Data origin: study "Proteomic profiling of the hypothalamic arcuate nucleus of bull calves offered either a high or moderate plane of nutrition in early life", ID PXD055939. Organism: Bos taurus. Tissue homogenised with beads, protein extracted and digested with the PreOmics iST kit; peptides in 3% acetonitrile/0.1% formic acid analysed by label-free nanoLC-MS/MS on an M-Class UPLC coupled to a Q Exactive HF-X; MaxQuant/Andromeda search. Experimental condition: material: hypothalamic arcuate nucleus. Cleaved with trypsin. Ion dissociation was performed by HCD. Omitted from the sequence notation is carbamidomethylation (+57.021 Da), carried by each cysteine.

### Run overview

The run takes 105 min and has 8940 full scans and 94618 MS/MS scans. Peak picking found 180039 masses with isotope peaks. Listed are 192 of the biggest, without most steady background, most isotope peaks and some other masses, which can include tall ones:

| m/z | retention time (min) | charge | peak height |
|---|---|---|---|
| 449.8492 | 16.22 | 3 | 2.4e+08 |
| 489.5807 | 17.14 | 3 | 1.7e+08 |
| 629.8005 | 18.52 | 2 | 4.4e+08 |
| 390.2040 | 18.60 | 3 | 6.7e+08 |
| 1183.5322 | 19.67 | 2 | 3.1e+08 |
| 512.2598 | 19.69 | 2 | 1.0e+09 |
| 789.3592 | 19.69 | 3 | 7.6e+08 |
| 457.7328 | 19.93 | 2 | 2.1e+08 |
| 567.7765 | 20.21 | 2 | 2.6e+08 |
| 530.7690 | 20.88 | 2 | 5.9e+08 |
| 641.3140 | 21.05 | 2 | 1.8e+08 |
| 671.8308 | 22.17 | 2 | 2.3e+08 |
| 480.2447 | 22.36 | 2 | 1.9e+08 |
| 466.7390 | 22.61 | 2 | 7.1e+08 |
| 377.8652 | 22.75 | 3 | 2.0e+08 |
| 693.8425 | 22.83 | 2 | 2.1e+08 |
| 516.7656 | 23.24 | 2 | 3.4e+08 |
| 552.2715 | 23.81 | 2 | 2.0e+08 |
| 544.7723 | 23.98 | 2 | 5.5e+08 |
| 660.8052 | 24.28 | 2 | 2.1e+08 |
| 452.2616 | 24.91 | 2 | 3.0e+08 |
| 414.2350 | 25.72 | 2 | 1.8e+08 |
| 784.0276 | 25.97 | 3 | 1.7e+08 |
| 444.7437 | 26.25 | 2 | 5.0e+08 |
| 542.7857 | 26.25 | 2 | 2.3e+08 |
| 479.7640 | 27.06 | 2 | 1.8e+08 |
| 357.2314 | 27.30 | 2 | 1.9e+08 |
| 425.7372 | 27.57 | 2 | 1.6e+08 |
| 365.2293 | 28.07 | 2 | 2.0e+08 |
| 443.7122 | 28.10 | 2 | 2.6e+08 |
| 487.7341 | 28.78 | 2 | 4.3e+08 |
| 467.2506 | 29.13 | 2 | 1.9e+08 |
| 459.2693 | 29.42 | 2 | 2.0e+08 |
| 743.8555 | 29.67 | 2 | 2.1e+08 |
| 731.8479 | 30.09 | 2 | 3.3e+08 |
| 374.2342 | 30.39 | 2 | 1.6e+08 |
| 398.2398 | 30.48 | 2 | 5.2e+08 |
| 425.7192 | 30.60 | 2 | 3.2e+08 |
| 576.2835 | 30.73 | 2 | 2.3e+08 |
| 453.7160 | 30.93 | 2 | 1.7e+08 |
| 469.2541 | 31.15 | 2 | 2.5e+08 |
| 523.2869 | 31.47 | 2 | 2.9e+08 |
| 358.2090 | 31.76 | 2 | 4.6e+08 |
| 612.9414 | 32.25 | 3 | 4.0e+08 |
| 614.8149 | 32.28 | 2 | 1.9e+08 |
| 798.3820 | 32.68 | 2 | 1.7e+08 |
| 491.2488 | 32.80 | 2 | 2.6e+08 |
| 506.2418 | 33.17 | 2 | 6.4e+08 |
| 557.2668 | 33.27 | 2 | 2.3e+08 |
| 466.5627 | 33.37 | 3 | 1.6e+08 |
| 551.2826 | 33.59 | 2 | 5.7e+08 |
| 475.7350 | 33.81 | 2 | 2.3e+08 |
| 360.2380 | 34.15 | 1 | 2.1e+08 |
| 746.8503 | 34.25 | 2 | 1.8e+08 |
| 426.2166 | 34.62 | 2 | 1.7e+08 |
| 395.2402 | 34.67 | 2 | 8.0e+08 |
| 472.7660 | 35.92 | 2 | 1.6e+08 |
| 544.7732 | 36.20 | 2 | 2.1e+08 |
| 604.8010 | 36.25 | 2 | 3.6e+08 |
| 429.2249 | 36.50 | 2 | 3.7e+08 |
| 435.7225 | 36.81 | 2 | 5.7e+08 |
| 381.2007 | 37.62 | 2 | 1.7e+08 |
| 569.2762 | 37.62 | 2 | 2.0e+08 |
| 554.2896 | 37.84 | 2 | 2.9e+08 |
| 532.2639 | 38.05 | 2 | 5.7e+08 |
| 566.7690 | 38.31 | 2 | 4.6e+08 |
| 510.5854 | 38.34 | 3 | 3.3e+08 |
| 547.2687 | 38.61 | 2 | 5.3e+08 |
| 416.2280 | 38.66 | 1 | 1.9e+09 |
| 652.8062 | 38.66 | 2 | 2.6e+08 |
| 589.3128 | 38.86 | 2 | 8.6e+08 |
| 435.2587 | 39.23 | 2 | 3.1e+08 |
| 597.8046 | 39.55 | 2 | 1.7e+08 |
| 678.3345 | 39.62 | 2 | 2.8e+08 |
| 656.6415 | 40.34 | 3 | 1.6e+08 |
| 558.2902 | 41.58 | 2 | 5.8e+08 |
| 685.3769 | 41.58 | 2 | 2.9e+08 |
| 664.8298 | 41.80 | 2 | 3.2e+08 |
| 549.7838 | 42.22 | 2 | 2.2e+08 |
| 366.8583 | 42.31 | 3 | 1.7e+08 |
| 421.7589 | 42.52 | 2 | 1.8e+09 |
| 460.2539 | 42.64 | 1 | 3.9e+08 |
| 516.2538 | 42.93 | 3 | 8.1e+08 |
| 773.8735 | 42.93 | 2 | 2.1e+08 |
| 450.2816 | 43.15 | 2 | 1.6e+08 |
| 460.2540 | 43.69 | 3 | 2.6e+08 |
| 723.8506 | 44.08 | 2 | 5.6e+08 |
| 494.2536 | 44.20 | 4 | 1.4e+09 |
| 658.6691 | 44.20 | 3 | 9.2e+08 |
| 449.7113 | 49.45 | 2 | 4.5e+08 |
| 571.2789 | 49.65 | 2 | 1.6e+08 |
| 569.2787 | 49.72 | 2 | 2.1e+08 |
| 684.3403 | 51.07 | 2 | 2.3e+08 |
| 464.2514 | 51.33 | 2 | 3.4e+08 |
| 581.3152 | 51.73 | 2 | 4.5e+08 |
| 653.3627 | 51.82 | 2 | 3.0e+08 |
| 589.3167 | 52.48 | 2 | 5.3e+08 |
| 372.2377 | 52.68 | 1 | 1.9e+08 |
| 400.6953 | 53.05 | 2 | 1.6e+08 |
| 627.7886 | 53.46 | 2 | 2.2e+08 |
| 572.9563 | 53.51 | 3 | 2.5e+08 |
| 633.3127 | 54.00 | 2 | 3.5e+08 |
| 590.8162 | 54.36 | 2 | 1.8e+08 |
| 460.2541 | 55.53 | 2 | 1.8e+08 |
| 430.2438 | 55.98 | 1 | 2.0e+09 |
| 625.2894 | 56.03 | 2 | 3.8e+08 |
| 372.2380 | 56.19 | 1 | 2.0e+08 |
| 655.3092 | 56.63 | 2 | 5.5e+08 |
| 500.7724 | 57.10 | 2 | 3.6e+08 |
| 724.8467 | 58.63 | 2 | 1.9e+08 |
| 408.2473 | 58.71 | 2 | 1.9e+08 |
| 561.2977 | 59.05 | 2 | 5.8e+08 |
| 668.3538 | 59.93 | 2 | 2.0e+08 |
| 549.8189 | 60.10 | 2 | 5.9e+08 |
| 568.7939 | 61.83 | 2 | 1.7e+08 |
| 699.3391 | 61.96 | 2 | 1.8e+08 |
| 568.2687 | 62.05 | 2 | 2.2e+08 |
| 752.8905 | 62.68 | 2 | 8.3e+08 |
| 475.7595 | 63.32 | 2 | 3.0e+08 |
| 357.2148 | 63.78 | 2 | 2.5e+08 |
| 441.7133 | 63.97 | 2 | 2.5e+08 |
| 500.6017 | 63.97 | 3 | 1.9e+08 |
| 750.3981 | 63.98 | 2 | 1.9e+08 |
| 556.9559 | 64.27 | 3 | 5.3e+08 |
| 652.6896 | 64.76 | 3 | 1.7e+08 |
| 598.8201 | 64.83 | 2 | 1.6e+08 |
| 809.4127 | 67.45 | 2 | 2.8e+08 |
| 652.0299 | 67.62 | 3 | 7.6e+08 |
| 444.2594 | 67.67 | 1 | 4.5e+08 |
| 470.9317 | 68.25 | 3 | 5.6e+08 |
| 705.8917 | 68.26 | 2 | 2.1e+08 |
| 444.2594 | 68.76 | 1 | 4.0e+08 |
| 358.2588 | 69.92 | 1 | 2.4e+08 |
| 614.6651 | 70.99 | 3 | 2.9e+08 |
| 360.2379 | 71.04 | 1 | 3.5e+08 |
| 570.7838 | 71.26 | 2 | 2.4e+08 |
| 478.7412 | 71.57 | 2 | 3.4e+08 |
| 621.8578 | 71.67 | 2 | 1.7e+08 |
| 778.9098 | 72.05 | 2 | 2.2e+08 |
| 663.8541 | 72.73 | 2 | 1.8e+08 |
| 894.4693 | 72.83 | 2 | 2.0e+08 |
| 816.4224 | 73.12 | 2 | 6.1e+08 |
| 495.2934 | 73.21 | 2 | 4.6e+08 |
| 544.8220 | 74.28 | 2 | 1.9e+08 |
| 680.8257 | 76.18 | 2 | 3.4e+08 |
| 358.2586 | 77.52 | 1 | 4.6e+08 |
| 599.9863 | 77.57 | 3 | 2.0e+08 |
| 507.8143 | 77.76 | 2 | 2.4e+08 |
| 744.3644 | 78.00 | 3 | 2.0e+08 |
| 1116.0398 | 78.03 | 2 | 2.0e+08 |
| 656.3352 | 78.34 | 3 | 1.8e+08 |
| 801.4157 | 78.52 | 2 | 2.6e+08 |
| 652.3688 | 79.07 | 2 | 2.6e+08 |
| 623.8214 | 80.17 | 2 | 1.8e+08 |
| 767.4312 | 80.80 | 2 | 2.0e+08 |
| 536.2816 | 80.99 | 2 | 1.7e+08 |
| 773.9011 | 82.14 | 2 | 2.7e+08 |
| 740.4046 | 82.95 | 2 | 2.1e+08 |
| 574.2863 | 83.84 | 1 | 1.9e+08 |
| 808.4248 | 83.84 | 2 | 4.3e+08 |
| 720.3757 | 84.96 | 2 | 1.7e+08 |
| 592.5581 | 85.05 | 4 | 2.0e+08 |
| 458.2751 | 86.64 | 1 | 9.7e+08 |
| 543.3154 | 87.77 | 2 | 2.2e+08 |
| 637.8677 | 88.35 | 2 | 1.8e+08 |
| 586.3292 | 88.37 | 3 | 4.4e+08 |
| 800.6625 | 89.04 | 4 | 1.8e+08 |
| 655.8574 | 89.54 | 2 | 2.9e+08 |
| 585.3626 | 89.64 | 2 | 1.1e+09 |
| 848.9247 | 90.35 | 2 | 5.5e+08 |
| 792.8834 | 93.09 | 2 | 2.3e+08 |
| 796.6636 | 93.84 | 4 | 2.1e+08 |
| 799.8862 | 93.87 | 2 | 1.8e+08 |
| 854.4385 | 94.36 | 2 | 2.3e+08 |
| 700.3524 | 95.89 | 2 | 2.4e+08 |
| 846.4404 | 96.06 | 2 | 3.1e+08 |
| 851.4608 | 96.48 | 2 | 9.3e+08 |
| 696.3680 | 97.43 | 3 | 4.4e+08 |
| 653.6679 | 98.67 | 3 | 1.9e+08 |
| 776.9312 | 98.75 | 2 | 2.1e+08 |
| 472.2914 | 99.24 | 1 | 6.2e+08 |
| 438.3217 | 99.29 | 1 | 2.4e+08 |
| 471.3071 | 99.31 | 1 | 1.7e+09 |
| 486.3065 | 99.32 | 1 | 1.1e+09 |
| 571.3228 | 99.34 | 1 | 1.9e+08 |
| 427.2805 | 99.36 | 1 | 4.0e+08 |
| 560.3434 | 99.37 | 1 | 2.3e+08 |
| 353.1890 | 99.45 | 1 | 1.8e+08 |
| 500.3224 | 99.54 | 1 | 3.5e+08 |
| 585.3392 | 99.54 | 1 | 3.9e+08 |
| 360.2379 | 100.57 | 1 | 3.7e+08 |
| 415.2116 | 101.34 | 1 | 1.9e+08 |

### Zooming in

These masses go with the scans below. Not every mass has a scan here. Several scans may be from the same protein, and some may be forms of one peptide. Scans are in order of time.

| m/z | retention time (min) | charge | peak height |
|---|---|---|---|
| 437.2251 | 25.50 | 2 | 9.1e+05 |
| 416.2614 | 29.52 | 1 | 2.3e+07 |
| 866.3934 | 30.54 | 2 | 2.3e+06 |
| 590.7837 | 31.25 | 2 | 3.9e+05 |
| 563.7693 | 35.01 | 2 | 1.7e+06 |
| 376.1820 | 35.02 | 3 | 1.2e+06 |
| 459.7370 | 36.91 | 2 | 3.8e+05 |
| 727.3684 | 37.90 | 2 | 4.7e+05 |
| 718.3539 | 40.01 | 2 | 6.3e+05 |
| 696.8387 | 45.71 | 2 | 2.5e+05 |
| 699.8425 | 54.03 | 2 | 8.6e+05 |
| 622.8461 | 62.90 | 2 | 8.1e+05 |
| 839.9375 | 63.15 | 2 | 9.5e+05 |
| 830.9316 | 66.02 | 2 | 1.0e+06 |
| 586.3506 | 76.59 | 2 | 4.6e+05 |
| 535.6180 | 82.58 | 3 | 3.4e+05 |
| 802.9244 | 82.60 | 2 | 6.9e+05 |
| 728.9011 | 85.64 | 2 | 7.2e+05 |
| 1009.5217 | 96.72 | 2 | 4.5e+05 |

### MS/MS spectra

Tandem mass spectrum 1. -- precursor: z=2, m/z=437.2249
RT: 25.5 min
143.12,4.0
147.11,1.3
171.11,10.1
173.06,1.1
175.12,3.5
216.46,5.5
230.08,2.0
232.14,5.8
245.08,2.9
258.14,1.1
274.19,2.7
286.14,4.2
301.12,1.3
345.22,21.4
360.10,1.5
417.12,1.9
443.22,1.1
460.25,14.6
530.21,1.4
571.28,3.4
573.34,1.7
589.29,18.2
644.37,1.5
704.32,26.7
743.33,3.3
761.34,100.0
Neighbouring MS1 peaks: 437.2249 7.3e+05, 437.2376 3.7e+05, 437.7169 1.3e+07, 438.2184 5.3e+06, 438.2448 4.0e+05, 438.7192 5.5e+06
Peptide matches:
1) NDAIGEVR (fairly high, 90%)
Fragment matches:
175.12 y1+
230.08 b2+
274.19 y2+
301.12 b3+
443.22 y4-NH3+
460.25 y4+
573.34 y5+
644.37 y6+
Probable second peptide in the scan: IGDEDIGR, charge 2, m/z 437.72; its peaks: b2+ 171.11, y2+ 232.14, b3+ 286.14, y3+ 345.22, b5+ 530.21, y5+ 589.29, y6+ 704.32, y7+ 761.34

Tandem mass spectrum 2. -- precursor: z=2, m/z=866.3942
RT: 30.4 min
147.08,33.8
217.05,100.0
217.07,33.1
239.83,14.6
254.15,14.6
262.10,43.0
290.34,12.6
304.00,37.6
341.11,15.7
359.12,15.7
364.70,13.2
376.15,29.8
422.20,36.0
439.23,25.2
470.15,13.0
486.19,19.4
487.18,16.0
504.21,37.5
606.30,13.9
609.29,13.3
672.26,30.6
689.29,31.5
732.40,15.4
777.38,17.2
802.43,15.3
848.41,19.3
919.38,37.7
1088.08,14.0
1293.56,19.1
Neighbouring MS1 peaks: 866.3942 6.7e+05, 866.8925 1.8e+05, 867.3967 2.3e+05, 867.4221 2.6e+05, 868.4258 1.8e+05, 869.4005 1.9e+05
Peptide matches:
1) GQGPVSTSVTEGQQNDQ (fairly high, 90%)
Fragment matches:
147.08 y1+
254.15 int GPV
262.10 y2+
359.12 y3-NH3+
376.15 y3+
422.20 b5-NH3+
439.23 b5+
486.19 y4-H2O+
487.18 y4-NH3+
504.21 y4+
672.26 y6-NH3+
689.29 y6+
919.38 y8+
1293.56 y12+

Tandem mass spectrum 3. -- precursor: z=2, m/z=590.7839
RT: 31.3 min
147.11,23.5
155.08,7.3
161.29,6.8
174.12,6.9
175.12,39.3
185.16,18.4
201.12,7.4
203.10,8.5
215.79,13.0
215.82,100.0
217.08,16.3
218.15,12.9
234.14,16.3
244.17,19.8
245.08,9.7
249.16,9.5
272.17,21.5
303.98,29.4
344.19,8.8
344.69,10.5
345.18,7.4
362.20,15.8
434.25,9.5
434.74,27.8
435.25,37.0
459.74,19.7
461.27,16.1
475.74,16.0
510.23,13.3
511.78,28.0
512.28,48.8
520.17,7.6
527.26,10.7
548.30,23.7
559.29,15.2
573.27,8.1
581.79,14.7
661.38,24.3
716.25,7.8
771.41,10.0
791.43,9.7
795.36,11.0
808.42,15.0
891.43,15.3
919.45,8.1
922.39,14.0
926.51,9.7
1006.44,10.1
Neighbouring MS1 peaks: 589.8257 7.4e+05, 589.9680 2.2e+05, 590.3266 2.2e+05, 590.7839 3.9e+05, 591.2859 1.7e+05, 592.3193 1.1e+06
Peptide matches:
1) DEQM(ox)LSVQSK (fairly high, 90%)
Fragment matches:
147.11 y1+
217.08 a2+
234.14 y2+
245.08 b2+
344.19 y3-H2O+
345.18 y3-NH3+
362.20 y3+
459.74 y8-H2O++
461.27 y4+
520.17 b4+
548.30 y5+
808.42 y7+
919.45 y8-NH3+

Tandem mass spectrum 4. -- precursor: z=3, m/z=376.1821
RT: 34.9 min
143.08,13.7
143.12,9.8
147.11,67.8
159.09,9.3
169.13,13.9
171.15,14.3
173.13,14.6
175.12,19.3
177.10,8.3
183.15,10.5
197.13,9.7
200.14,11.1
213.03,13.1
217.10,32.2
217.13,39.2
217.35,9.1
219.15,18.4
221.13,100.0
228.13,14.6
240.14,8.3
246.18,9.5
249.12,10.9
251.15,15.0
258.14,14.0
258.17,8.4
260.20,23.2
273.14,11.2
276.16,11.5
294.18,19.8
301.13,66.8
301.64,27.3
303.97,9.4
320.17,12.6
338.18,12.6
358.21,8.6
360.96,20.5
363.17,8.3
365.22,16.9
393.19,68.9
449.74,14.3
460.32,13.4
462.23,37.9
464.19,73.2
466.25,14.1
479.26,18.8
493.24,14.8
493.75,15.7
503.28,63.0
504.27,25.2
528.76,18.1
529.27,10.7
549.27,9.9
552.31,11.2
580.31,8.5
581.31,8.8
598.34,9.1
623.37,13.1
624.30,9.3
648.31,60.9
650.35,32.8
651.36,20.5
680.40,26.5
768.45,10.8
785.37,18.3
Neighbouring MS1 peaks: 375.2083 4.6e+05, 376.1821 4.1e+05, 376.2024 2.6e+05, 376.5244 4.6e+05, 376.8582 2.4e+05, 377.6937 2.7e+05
Peptide matches:
1) YHYPSNAFK (high, 99%)
Fragment matches:
147.11 y1+
240.14 y4++
273.14 a2+
294.18 y2+
301.13 b2+
365.22 y3+
462.23 y4-NH3+
464.19 b3+
479.26 y4+
549.27 y5-NH3+

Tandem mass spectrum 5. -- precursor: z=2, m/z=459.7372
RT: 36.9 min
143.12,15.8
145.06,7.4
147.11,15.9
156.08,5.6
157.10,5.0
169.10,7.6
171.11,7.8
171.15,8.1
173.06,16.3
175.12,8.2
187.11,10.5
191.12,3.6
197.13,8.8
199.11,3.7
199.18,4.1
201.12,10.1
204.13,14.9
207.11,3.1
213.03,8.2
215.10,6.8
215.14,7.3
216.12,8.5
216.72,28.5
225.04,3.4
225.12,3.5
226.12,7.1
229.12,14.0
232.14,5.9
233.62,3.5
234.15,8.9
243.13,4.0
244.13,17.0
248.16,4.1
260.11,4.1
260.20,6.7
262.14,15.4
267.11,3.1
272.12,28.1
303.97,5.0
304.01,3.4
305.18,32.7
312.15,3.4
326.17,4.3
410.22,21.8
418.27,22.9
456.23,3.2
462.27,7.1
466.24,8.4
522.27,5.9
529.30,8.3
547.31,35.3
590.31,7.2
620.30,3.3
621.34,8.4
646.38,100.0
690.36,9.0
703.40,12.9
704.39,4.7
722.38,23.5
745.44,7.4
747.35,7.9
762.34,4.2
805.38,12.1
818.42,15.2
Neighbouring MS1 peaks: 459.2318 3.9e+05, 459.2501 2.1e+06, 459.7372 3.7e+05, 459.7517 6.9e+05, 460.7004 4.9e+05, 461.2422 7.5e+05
Peptide matches:
1) IDNNPFAK (medium, 65%)
Fragment matches:
147.11 y1+
201.12 a2+
229.12 b2+
462.27 y4+
690.36 y6+
805.38 y7+
Probable second peptide in the scan: DGVVEITGK, charge 2, m/z 459.25; its peaks: b2+ 173.06, y2+ 204.13, b3+ 272.12, y3+ 305.18, y4+ 418.27, y5+ 547.31, y6+ 646.38, y7+ 745.44

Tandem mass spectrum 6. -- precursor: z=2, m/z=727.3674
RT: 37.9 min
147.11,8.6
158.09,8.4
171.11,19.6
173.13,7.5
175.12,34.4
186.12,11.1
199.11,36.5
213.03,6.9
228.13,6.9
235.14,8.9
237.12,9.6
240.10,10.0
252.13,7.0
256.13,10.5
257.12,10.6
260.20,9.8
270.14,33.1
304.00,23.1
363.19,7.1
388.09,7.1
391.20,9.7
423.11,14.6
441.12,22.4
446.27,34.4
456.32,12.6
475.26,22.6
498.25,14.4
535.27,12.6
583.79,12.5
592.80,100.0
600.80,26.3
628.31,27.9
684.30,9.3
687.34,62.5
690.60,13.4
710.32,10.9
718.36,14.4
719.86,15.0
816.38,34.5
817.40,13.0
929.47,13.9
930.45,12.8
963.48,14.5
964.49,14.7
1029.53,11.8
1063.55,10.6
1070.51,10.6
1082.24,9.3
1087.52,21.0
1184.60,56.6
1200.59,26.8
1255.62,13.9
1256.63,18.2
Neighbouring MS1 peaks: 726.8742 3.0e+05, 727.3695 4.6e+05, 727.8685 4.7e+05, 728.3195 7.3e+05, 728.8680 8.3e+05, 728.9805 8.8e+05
Peptide matches:
1) TPAPGTLEPDAAASR (high, 99%)
Fragment matches:
158.09 y1-NH3+
171.11 a2+
175.12 y1+
199.11 b2+
252.13 b3-H2O+
256.13 int PGT
270.14 b3+
475.26 y5+
498.25 int PGTLE
535.27 y11-H2O++
583.79 y12-H2O++
592.80 y12++
628.31 y13++
687.34 y7+
718.36 precursor-H2O++
816.38 y8+
929.47 y9+
1070.51 y11-NH3+
1087.52 y11+
1184.60 y12+
1255.62 y13+
1256.63 y13+ isotope

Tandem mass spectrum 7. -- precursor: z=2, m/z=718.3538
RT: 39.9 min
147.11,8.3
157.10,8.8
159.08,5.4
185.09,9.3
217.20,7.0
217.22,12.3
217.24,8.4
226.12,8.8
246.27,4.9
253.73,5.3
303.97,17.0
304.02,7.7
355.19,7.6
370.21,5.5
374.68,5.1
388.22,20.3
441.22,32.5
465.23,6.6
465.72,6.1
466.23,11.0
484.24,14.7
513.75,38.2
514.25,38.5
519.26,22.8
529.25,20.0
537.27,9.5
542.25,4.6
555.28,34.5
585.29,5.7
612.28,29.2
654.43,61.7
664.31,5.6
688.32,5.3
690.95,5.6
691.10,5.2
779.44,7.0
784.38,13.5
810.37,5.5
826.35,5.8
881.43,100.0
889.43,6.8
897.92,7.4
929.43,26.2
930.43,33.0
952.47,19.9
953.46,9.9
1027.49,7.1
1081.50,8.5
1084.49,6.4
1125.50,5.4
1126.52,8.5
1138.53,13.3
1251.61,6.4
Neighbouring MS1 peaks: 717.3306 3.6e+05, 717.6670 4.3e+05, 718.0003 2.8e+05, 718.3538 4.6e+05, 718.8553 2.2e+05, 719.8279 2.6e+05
Peptide matches:
1) SPLGEAPPGTPPCR (high, 99%)
Fragment matches:
157.10 a2+
159.08 int GT
185.09 b2+
355.19 b4+
441.22 y8++
466.23 b5-H2O+
484.24 b5+
529.25 y4+
537.27 b6-H2O+
555.28 b6+
784.38 y7+
881.43 y8+
952.47 y9+
1081.50 y10+
1138.53 y11+
1251.61 y12+

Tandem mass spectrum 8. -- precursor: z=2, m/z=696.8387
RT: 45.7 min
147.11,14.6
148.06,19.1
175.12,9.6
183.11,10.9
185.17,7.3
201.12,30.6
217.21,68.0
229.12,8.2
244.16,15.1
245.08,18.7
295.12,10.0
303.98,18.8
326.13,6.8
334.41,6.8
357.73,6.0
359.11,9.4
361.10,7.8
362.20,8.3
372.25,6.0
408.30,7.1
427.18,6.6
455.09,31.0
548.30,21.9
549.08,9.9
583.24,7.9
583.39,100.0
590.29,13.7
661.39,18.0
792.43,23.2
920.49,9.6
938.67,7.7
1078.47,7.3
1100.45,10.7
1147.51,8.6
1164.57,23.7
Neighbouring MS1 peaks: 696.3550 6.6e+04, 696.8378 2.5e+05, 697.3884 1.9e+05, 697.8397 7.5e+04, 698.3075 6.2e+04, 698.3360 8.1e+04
Against scan 3, this peptide measures about 212.11 Da heavier. The peaks in common include scan 3's y1+, y3+ and y5+.
Peptide matches:
1) EVDEQMLSVQSK (high, 99%)
Fragment matches:
147.11 y1+
201.12 a2+
229.12 b2+
326.13 b3-H2O+
362.20 y3+
548.30 y5+
583.24 b5-H2O+
661.39 y6+
792.43 y7+
920.49 y8+
1147.51 y10-NH3+
1164.57 y10+

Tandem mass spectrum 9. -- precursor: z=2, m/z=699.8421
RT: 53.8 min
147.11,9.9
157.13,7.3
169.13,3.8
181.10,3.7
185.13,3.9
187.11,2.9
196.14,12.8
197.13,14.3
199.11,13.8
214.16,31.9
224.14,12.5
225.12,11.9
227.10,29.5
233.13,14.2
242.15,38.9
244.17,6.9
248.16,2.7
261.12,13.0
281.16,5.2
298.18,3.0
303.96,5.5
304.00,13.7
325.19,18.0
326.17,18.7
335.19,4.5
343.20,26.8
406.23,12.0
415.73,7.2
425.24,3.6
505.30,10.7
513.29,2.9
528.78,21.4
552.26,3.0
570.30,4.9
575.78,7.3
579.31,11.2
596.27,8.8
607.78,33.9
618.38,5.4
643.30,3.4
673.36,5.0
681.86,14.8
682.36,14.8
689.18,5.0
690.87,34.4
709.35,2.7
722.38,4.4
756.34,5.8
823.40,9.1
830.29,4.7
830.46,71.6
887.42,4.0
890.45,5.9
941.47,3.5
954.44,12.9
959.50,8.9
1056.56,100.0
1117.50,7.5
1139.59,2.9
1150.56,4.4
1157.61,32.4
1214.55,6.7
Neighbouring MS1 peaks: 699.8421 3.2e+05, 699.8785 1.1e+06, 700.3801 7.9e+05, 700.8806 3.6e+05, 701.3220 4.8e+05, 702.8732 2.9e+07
Peptide matches:
1) LAPYMNLSM(ox)SQK (fairly high, 90%)
Fragment matches:
147.11 y1+
157.13 a2+
185.13 b2+
575.78 y10-CH4SO++
596.27 y5+
607.78 y10++
643.30 y11++
823.40 y7+
890.45 b8+
954.44 y8+
1117.50 y9+
1150.56 y10-CH4SO+
1214.55 y10+
Probable second peptide in the scan: QLTPEPDIVASTK, charge 2, m/z 699.88; its peaks: b2+ 242.15, y2+ 248.16, y3+ 335.19, b3+ 343.20, y4+ 406.23, y5+ 505.30, y6+ 618.38, y8+ 830.46, y9+ 959.50, y10+ 1056.56, y11+ 1157.61

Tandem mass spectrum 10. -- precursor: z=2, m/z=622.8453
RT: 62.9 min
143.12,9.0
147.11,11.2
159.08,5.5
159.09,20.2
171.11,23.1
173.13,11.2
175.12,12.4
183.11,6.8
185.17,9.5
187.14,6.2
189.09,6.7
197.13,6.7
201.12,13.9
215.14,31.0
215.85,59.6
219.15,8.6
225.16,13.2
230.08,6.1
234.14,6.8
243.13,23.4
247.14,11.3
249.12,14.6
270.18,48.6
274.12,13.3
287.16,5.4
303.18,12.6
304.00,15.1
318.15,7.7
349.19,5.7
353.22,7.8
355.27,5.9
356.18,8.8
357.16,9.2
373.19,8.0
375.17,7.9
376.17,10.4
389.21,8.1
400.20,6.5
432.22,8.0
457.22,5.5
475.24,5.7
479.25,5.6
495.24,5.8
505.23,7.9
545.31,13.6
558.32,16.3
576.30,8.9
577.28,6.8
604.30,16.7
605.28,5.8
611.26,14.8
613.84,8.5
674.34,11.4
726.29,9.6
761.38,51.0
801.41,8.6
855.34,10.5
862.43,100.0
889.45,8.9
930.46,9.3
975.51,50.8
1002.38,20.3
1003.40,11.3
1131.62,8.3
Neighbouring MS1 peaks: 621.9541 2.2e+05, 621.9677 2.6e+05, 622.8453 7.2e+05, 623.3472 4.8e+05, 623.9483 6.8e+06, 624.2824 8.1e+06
Peptide matches:
1) LGVLTSELEQR (high, 99%)
Fragment matches:
143.12 a2+
171.11 b2+
175.12 y1+
270.18 b3+
303.18 y2+
432.22 y3+
479.25 y8-H2O++
545.31 y4+
613.84 precursor-H2O++
674.34 y5+
761.38 y6+
862.43 y7+
975.51 y8+

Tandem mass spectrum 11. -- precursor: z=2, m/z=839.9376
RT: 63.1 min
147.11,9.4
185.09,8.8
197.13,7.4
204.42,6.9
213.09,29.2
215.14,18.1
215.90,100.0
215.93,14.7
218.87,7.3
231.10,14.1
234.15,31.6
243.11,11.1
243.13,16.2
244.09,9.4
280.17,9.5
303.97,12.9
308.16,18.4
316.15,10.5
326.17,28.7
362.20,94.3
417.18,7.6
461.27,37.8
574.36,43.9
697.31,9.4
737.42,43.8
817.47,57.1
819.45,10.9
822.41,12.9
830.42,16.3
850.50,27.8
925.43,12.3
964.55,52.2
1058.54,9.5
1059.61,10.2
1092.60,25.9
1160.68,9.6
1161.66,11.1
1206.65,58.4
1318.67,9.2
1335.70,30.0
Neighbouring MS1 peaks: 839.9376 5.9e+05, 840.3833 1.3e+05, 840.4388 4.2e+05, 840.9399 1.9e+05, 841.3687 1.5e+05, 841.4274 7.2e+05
Peptide matches:
1) ETLENQNLYLVGASK (high, 99%)
Fragment matches:
147.11 y1+
197.13 int TL-H2O
213.09 b2-H2O+
215.14 int TL
231.10 b2+
234.15 y2+
243.11 int NQ
243.13 int LE
244.09 int EN
326.17 b3-H2O+
362.20 y4+
461.27 y5+
574.36 y6+
697.31 b6-H2O+
737.42 y7+
850.50 y8+
925.43 b8-NH3+
964.55 y9+
1092.60 y10+
1206.65 y11+
1318.67 y12-NH3+
1335.70 y12+

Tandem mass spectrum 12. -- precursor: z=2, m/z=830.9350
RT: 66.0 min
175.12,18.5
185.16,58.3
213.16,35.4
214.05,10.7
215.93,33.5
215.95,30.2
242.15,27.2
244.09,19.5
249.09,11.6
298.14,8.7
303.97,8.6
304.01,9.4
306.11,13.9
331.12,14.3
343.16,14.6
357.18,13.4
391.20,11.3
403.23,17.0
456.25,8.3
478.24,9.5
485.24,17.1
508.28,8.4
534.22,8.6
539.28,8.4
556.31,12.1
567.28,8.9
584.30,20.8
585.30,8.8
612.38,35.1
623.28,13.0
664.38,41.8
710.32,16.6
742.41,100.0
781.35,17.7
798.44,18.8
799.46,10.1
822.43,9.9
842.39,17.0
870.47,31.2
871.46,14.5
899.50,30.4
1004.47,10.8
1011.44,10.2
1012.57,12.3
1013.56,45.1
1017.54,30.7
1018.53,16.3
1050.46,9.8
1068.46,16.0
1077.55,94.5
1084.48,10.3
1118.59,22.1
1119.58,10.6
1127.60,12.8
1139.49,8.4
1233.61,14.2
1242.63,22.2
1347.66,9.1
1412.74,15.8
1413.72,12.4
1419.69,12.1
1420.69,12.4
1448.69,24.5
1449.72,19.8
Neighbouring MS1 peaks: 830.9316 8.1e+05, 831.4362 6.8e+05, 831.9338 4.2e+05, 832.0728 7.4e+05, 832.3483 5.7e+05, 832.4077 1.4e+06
Peptide matches:
1) LVTNDTFQPEIVER (high, 99%)
Fragment matches:
175.12 y1+
185.16 a2+
213.16 b2+
331.12 int TND
403.23 y3+
742.41 y6+
822.43 precursor-NH3++
870.47 y7+
1017.54 y8+
1118.59 y9+
1233.61 y10+
1347.66 y11+
1448.69 y12+
Probable second peptide in the scan: TM(ox)GIDDLTGEPLVQR, charge 2, m/z 830.91; its peaks: b2+ 249.09, b3+ 306.11, b5+ 534.22, y5+ 612.38, y10+ 1127.60, y11+ 1242.63, y13+ 1412.74

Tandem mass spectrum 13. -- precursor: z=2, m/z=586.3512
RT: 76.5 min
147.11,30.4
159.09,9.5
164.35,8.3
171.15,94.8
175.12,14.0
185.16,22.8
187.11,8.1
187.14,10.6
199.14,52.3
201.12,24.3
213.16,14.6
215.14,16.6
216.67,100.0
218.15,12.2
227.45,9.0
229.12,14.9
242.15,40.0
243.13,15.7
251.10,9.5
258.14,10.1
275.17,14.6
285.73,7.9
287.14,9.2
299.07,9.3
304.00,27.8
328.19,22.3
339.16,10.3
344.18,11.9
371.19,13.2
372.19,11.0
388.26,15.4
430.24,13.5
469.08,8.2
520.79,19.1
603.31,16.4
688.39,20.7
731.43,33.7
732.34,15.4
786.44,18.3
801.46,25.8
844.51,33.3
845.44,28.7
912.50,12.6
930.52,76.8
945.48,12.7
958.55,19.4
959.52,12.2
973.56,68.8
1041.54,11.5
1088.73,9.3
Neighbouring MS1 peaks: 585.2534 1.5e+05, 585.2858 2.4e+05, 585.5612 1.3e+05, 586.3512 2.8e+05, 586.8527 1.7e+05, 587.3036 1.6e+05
Peptide matches:
1) VVEITELIQK (high, 99%)
Fragment matches:
147.11 y1+
171.15 a2+
199.14 b2+
258.14 y2-NH3+
275.17 y2+
328.19 b3+
344.18 int EIT
388.26 y3+
731.43 y6+
844.51 y7+
973.56 y8+

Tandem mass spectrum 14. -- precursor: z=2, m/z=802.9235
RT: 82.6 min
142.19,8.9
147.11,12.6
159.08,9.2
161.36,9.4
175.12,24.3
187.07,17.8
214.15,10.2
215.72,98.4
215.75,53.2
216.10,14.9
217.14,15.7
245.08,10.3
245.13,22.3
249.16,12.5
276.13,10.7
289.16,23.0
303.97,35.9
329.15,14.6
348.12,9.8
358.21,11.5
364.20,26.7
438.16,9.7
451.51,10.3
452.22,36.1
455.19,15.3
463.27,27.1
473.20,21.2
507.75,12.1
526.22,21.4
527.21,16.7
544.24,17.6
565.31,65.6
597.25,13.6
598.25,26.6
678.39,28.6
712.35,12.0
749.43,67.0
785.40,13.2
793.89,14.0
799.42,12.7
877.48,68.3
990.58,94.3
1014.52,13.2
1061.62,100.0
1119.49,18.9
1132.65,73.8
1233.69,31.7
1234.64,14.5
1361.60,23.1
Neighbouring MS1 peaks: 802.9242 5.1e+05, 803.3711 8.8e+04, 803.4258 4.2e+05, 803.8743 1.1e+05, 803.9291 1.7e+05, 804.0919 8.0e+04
Peptide matches:
1) ADANTAALQAILYNR (high, 99%)
Fragment matches:
159.08 a2+
175.12 y1+
187.07 b2+
216.10 int NT
289.16 y2+
452.22 y3+
455.19 b5-H2O+
473.20 b5+
526.22 b6-H2O+
527.21 b6-NH3+
544.24 b6+
565.31 y4+
597.25 b7-H2O+
598.25 b7-NH3+
678.39 y5+
749.43 y6+
877.48 y7+
990.58 y8+
1061.62 y9+
1132.65 y10+
1233.69 y11+

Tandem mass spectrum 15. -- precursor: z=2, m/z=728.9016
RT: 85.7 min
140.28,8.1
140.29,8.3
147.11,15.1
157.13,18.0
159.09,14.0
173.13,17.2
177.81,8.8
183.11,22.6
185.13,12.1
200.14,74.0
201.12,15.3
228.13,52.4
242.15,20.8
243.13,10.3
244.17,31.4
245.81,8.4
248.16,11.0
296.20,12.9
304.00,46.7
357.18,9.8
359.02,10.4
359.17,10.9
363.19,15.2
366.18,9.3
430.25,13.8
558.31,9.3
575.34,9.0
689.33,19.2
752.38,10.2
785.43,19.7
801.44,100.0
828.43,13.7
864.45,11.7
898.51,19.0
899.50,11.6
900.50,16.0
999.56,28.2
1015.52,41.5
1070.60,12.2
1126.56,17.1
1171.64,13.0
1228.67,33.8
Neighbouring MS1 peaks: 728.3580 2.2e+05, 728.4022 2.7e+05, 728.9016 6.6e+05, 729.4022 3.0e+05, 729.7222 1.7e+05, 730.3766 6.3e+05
Peptide matches:
1) LSLQDVPELVDTK (fairly high, 95%)
Fragment matches:
147.11 y1+
173.13 a2+
183.11 b2-H2O+
201.12 b2+
248.16 y2+
296.20 b3-H2O+
357.18 int LQD
363.19 y3+
575.34 y5+
801.44 y7+
864.45 b8-H2O+
900.50 y8+
1015.52 y9+
1126.56 y10-NH3+
Probable second peptide in the scan: NLGTATLNIQWPK, charge 2, m/z 728.40; its peaks: b2+ 228.13, y2+ 244.17, y3+ 430.25, y4+ 558.31, y6+ 785.43, y8+ 999.56, y9+ 1070.60, y11+ 1228.67

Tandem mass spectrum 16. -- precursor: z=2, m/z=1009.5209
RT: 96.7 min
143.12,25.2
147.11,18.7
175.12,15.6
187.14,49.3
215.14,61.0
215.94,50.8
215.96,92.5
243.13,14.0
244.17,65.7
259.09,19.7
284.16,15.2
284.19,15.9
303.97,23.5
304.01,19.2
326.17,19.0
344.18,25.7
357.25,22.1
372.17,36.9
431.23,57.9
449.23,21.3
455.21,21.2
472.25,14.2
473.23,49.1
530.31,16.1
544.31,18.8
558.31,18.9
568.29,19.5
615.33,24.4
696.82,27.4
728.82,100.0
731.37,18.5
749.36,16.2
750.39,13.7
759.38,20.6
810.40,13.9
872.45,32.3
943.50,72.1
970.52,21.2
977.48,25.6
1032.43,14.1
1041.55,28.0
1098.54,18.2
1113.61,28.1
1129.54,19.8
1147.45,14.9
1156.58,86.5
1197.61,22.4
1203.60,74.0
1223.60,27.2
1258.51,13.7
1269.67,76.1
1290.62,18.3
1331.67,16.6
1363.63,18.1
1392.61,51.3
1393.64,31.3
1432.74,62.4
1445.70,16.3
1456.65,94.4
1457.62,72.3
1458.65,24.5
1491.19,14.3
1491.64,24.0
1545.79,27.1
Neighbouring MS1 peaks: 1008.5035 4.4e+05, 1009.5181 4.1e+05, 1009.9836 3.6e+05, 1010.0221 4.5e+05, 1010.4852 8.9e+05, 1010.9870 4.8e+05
Peptide matches:
1) TLEELYLDANQIEELPK (high, 99%)
Fragment matches:
147.11 y1+
187.14 a2+
215.14 b2+
244.17 y2+
326.17 b3-H2O+
344.18 b3+
357.25 y3+
372.17 int LEE
455.21 b4-H2O+
473.23 b4+
568.29 b5-H2O+
615.33 y5+
731.37 b6-H2O+
749.36 b6+
970.52 y8+
977.48 b8+
1041.55 y9+
1156.58 y10+
1269.67 y11+
1290.62 b11+
1432.74 y12+
1545.79 y13+

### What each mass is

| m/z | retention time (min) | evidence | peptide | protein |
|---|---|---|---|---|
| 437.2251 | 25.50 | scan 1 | NDAIGEVR | SYT5 |
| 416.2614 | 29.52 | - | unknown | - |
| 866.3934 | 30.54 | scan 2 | GQGPVSTSVTEGQQNDQ | SEC13 |
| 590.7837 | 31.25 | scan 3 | DEQM(ox)LSVQSK | TUBB4A |
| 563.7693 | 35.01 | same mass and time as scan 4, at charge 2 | YHYPSNAFK | MT-ND5 |
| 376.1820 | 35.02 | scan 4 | YHYPSNAFK | MT-ND5 |
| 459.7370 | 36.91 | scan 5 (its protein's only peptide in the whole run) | IDNNPFAK (uncertain) | TBX3, if the peptide is right (rests on one peptide) |
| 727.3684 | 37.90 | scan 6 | TPAPGTLEPDAAASR | RFLNB |
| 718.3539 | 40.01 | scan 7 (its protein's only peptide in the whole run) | SPLGEAPPGTPPCR | ZNF428 (rests on one peptide) |
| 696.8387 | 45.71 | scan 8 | EVDEQMLSVQSK | TUBB4A |
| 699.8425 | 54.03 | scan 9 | LAPYMNLSM(ox)SQK | MT-ND5 |
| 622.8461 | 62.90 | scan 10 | LGVLTSELEQR | CCDC92 |
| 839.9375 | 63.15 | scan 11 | ETLENQNLYLVGASK | ANO10 |
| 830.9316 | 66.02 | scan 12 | LVTNDTFQPEIVER | ERBIN |
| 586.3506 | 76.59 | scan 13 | VVEITELIQK | EXOSC9 |
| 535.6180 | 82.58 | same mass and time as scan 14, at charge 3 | ADANTAALQAILYNR | MT-ND5 |
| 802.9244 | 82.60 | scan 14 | ADANTAALQAILYNR | MT-ND5 |
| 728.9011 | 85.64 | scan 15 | LSLQDVPELVDTK | RFLNB |
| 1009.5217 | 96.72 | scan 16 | TLEELYLDANQIEELPK | ERBIN |

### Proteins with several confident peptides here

- Scans 3 and 8: 2 peptides of Tubulin beta-4A chain (TUBB4A, Q3ZBU7). These scans cover residues 325-336 of its 444 residues.
- Scans 4, 9 and 14: 3 peptides of NADH-ubiquinone oxidoreductase chain 5 (MT-ND5, P03920). These scans cover residues 162-176, 513-521 and 536-547 of its 606 residues.
- Scans 6 and 15: 2 peptides of Refilin B (RFLNB, F1MEL7). These scans cover residues 5-17 and 53-67 of its 216 residues.
- Scans 12 and 16: 2 peptides of Erbin (ERBIN, E1BKT3). These scans cover residues 47-63 and 770-783 of its 1460 residues.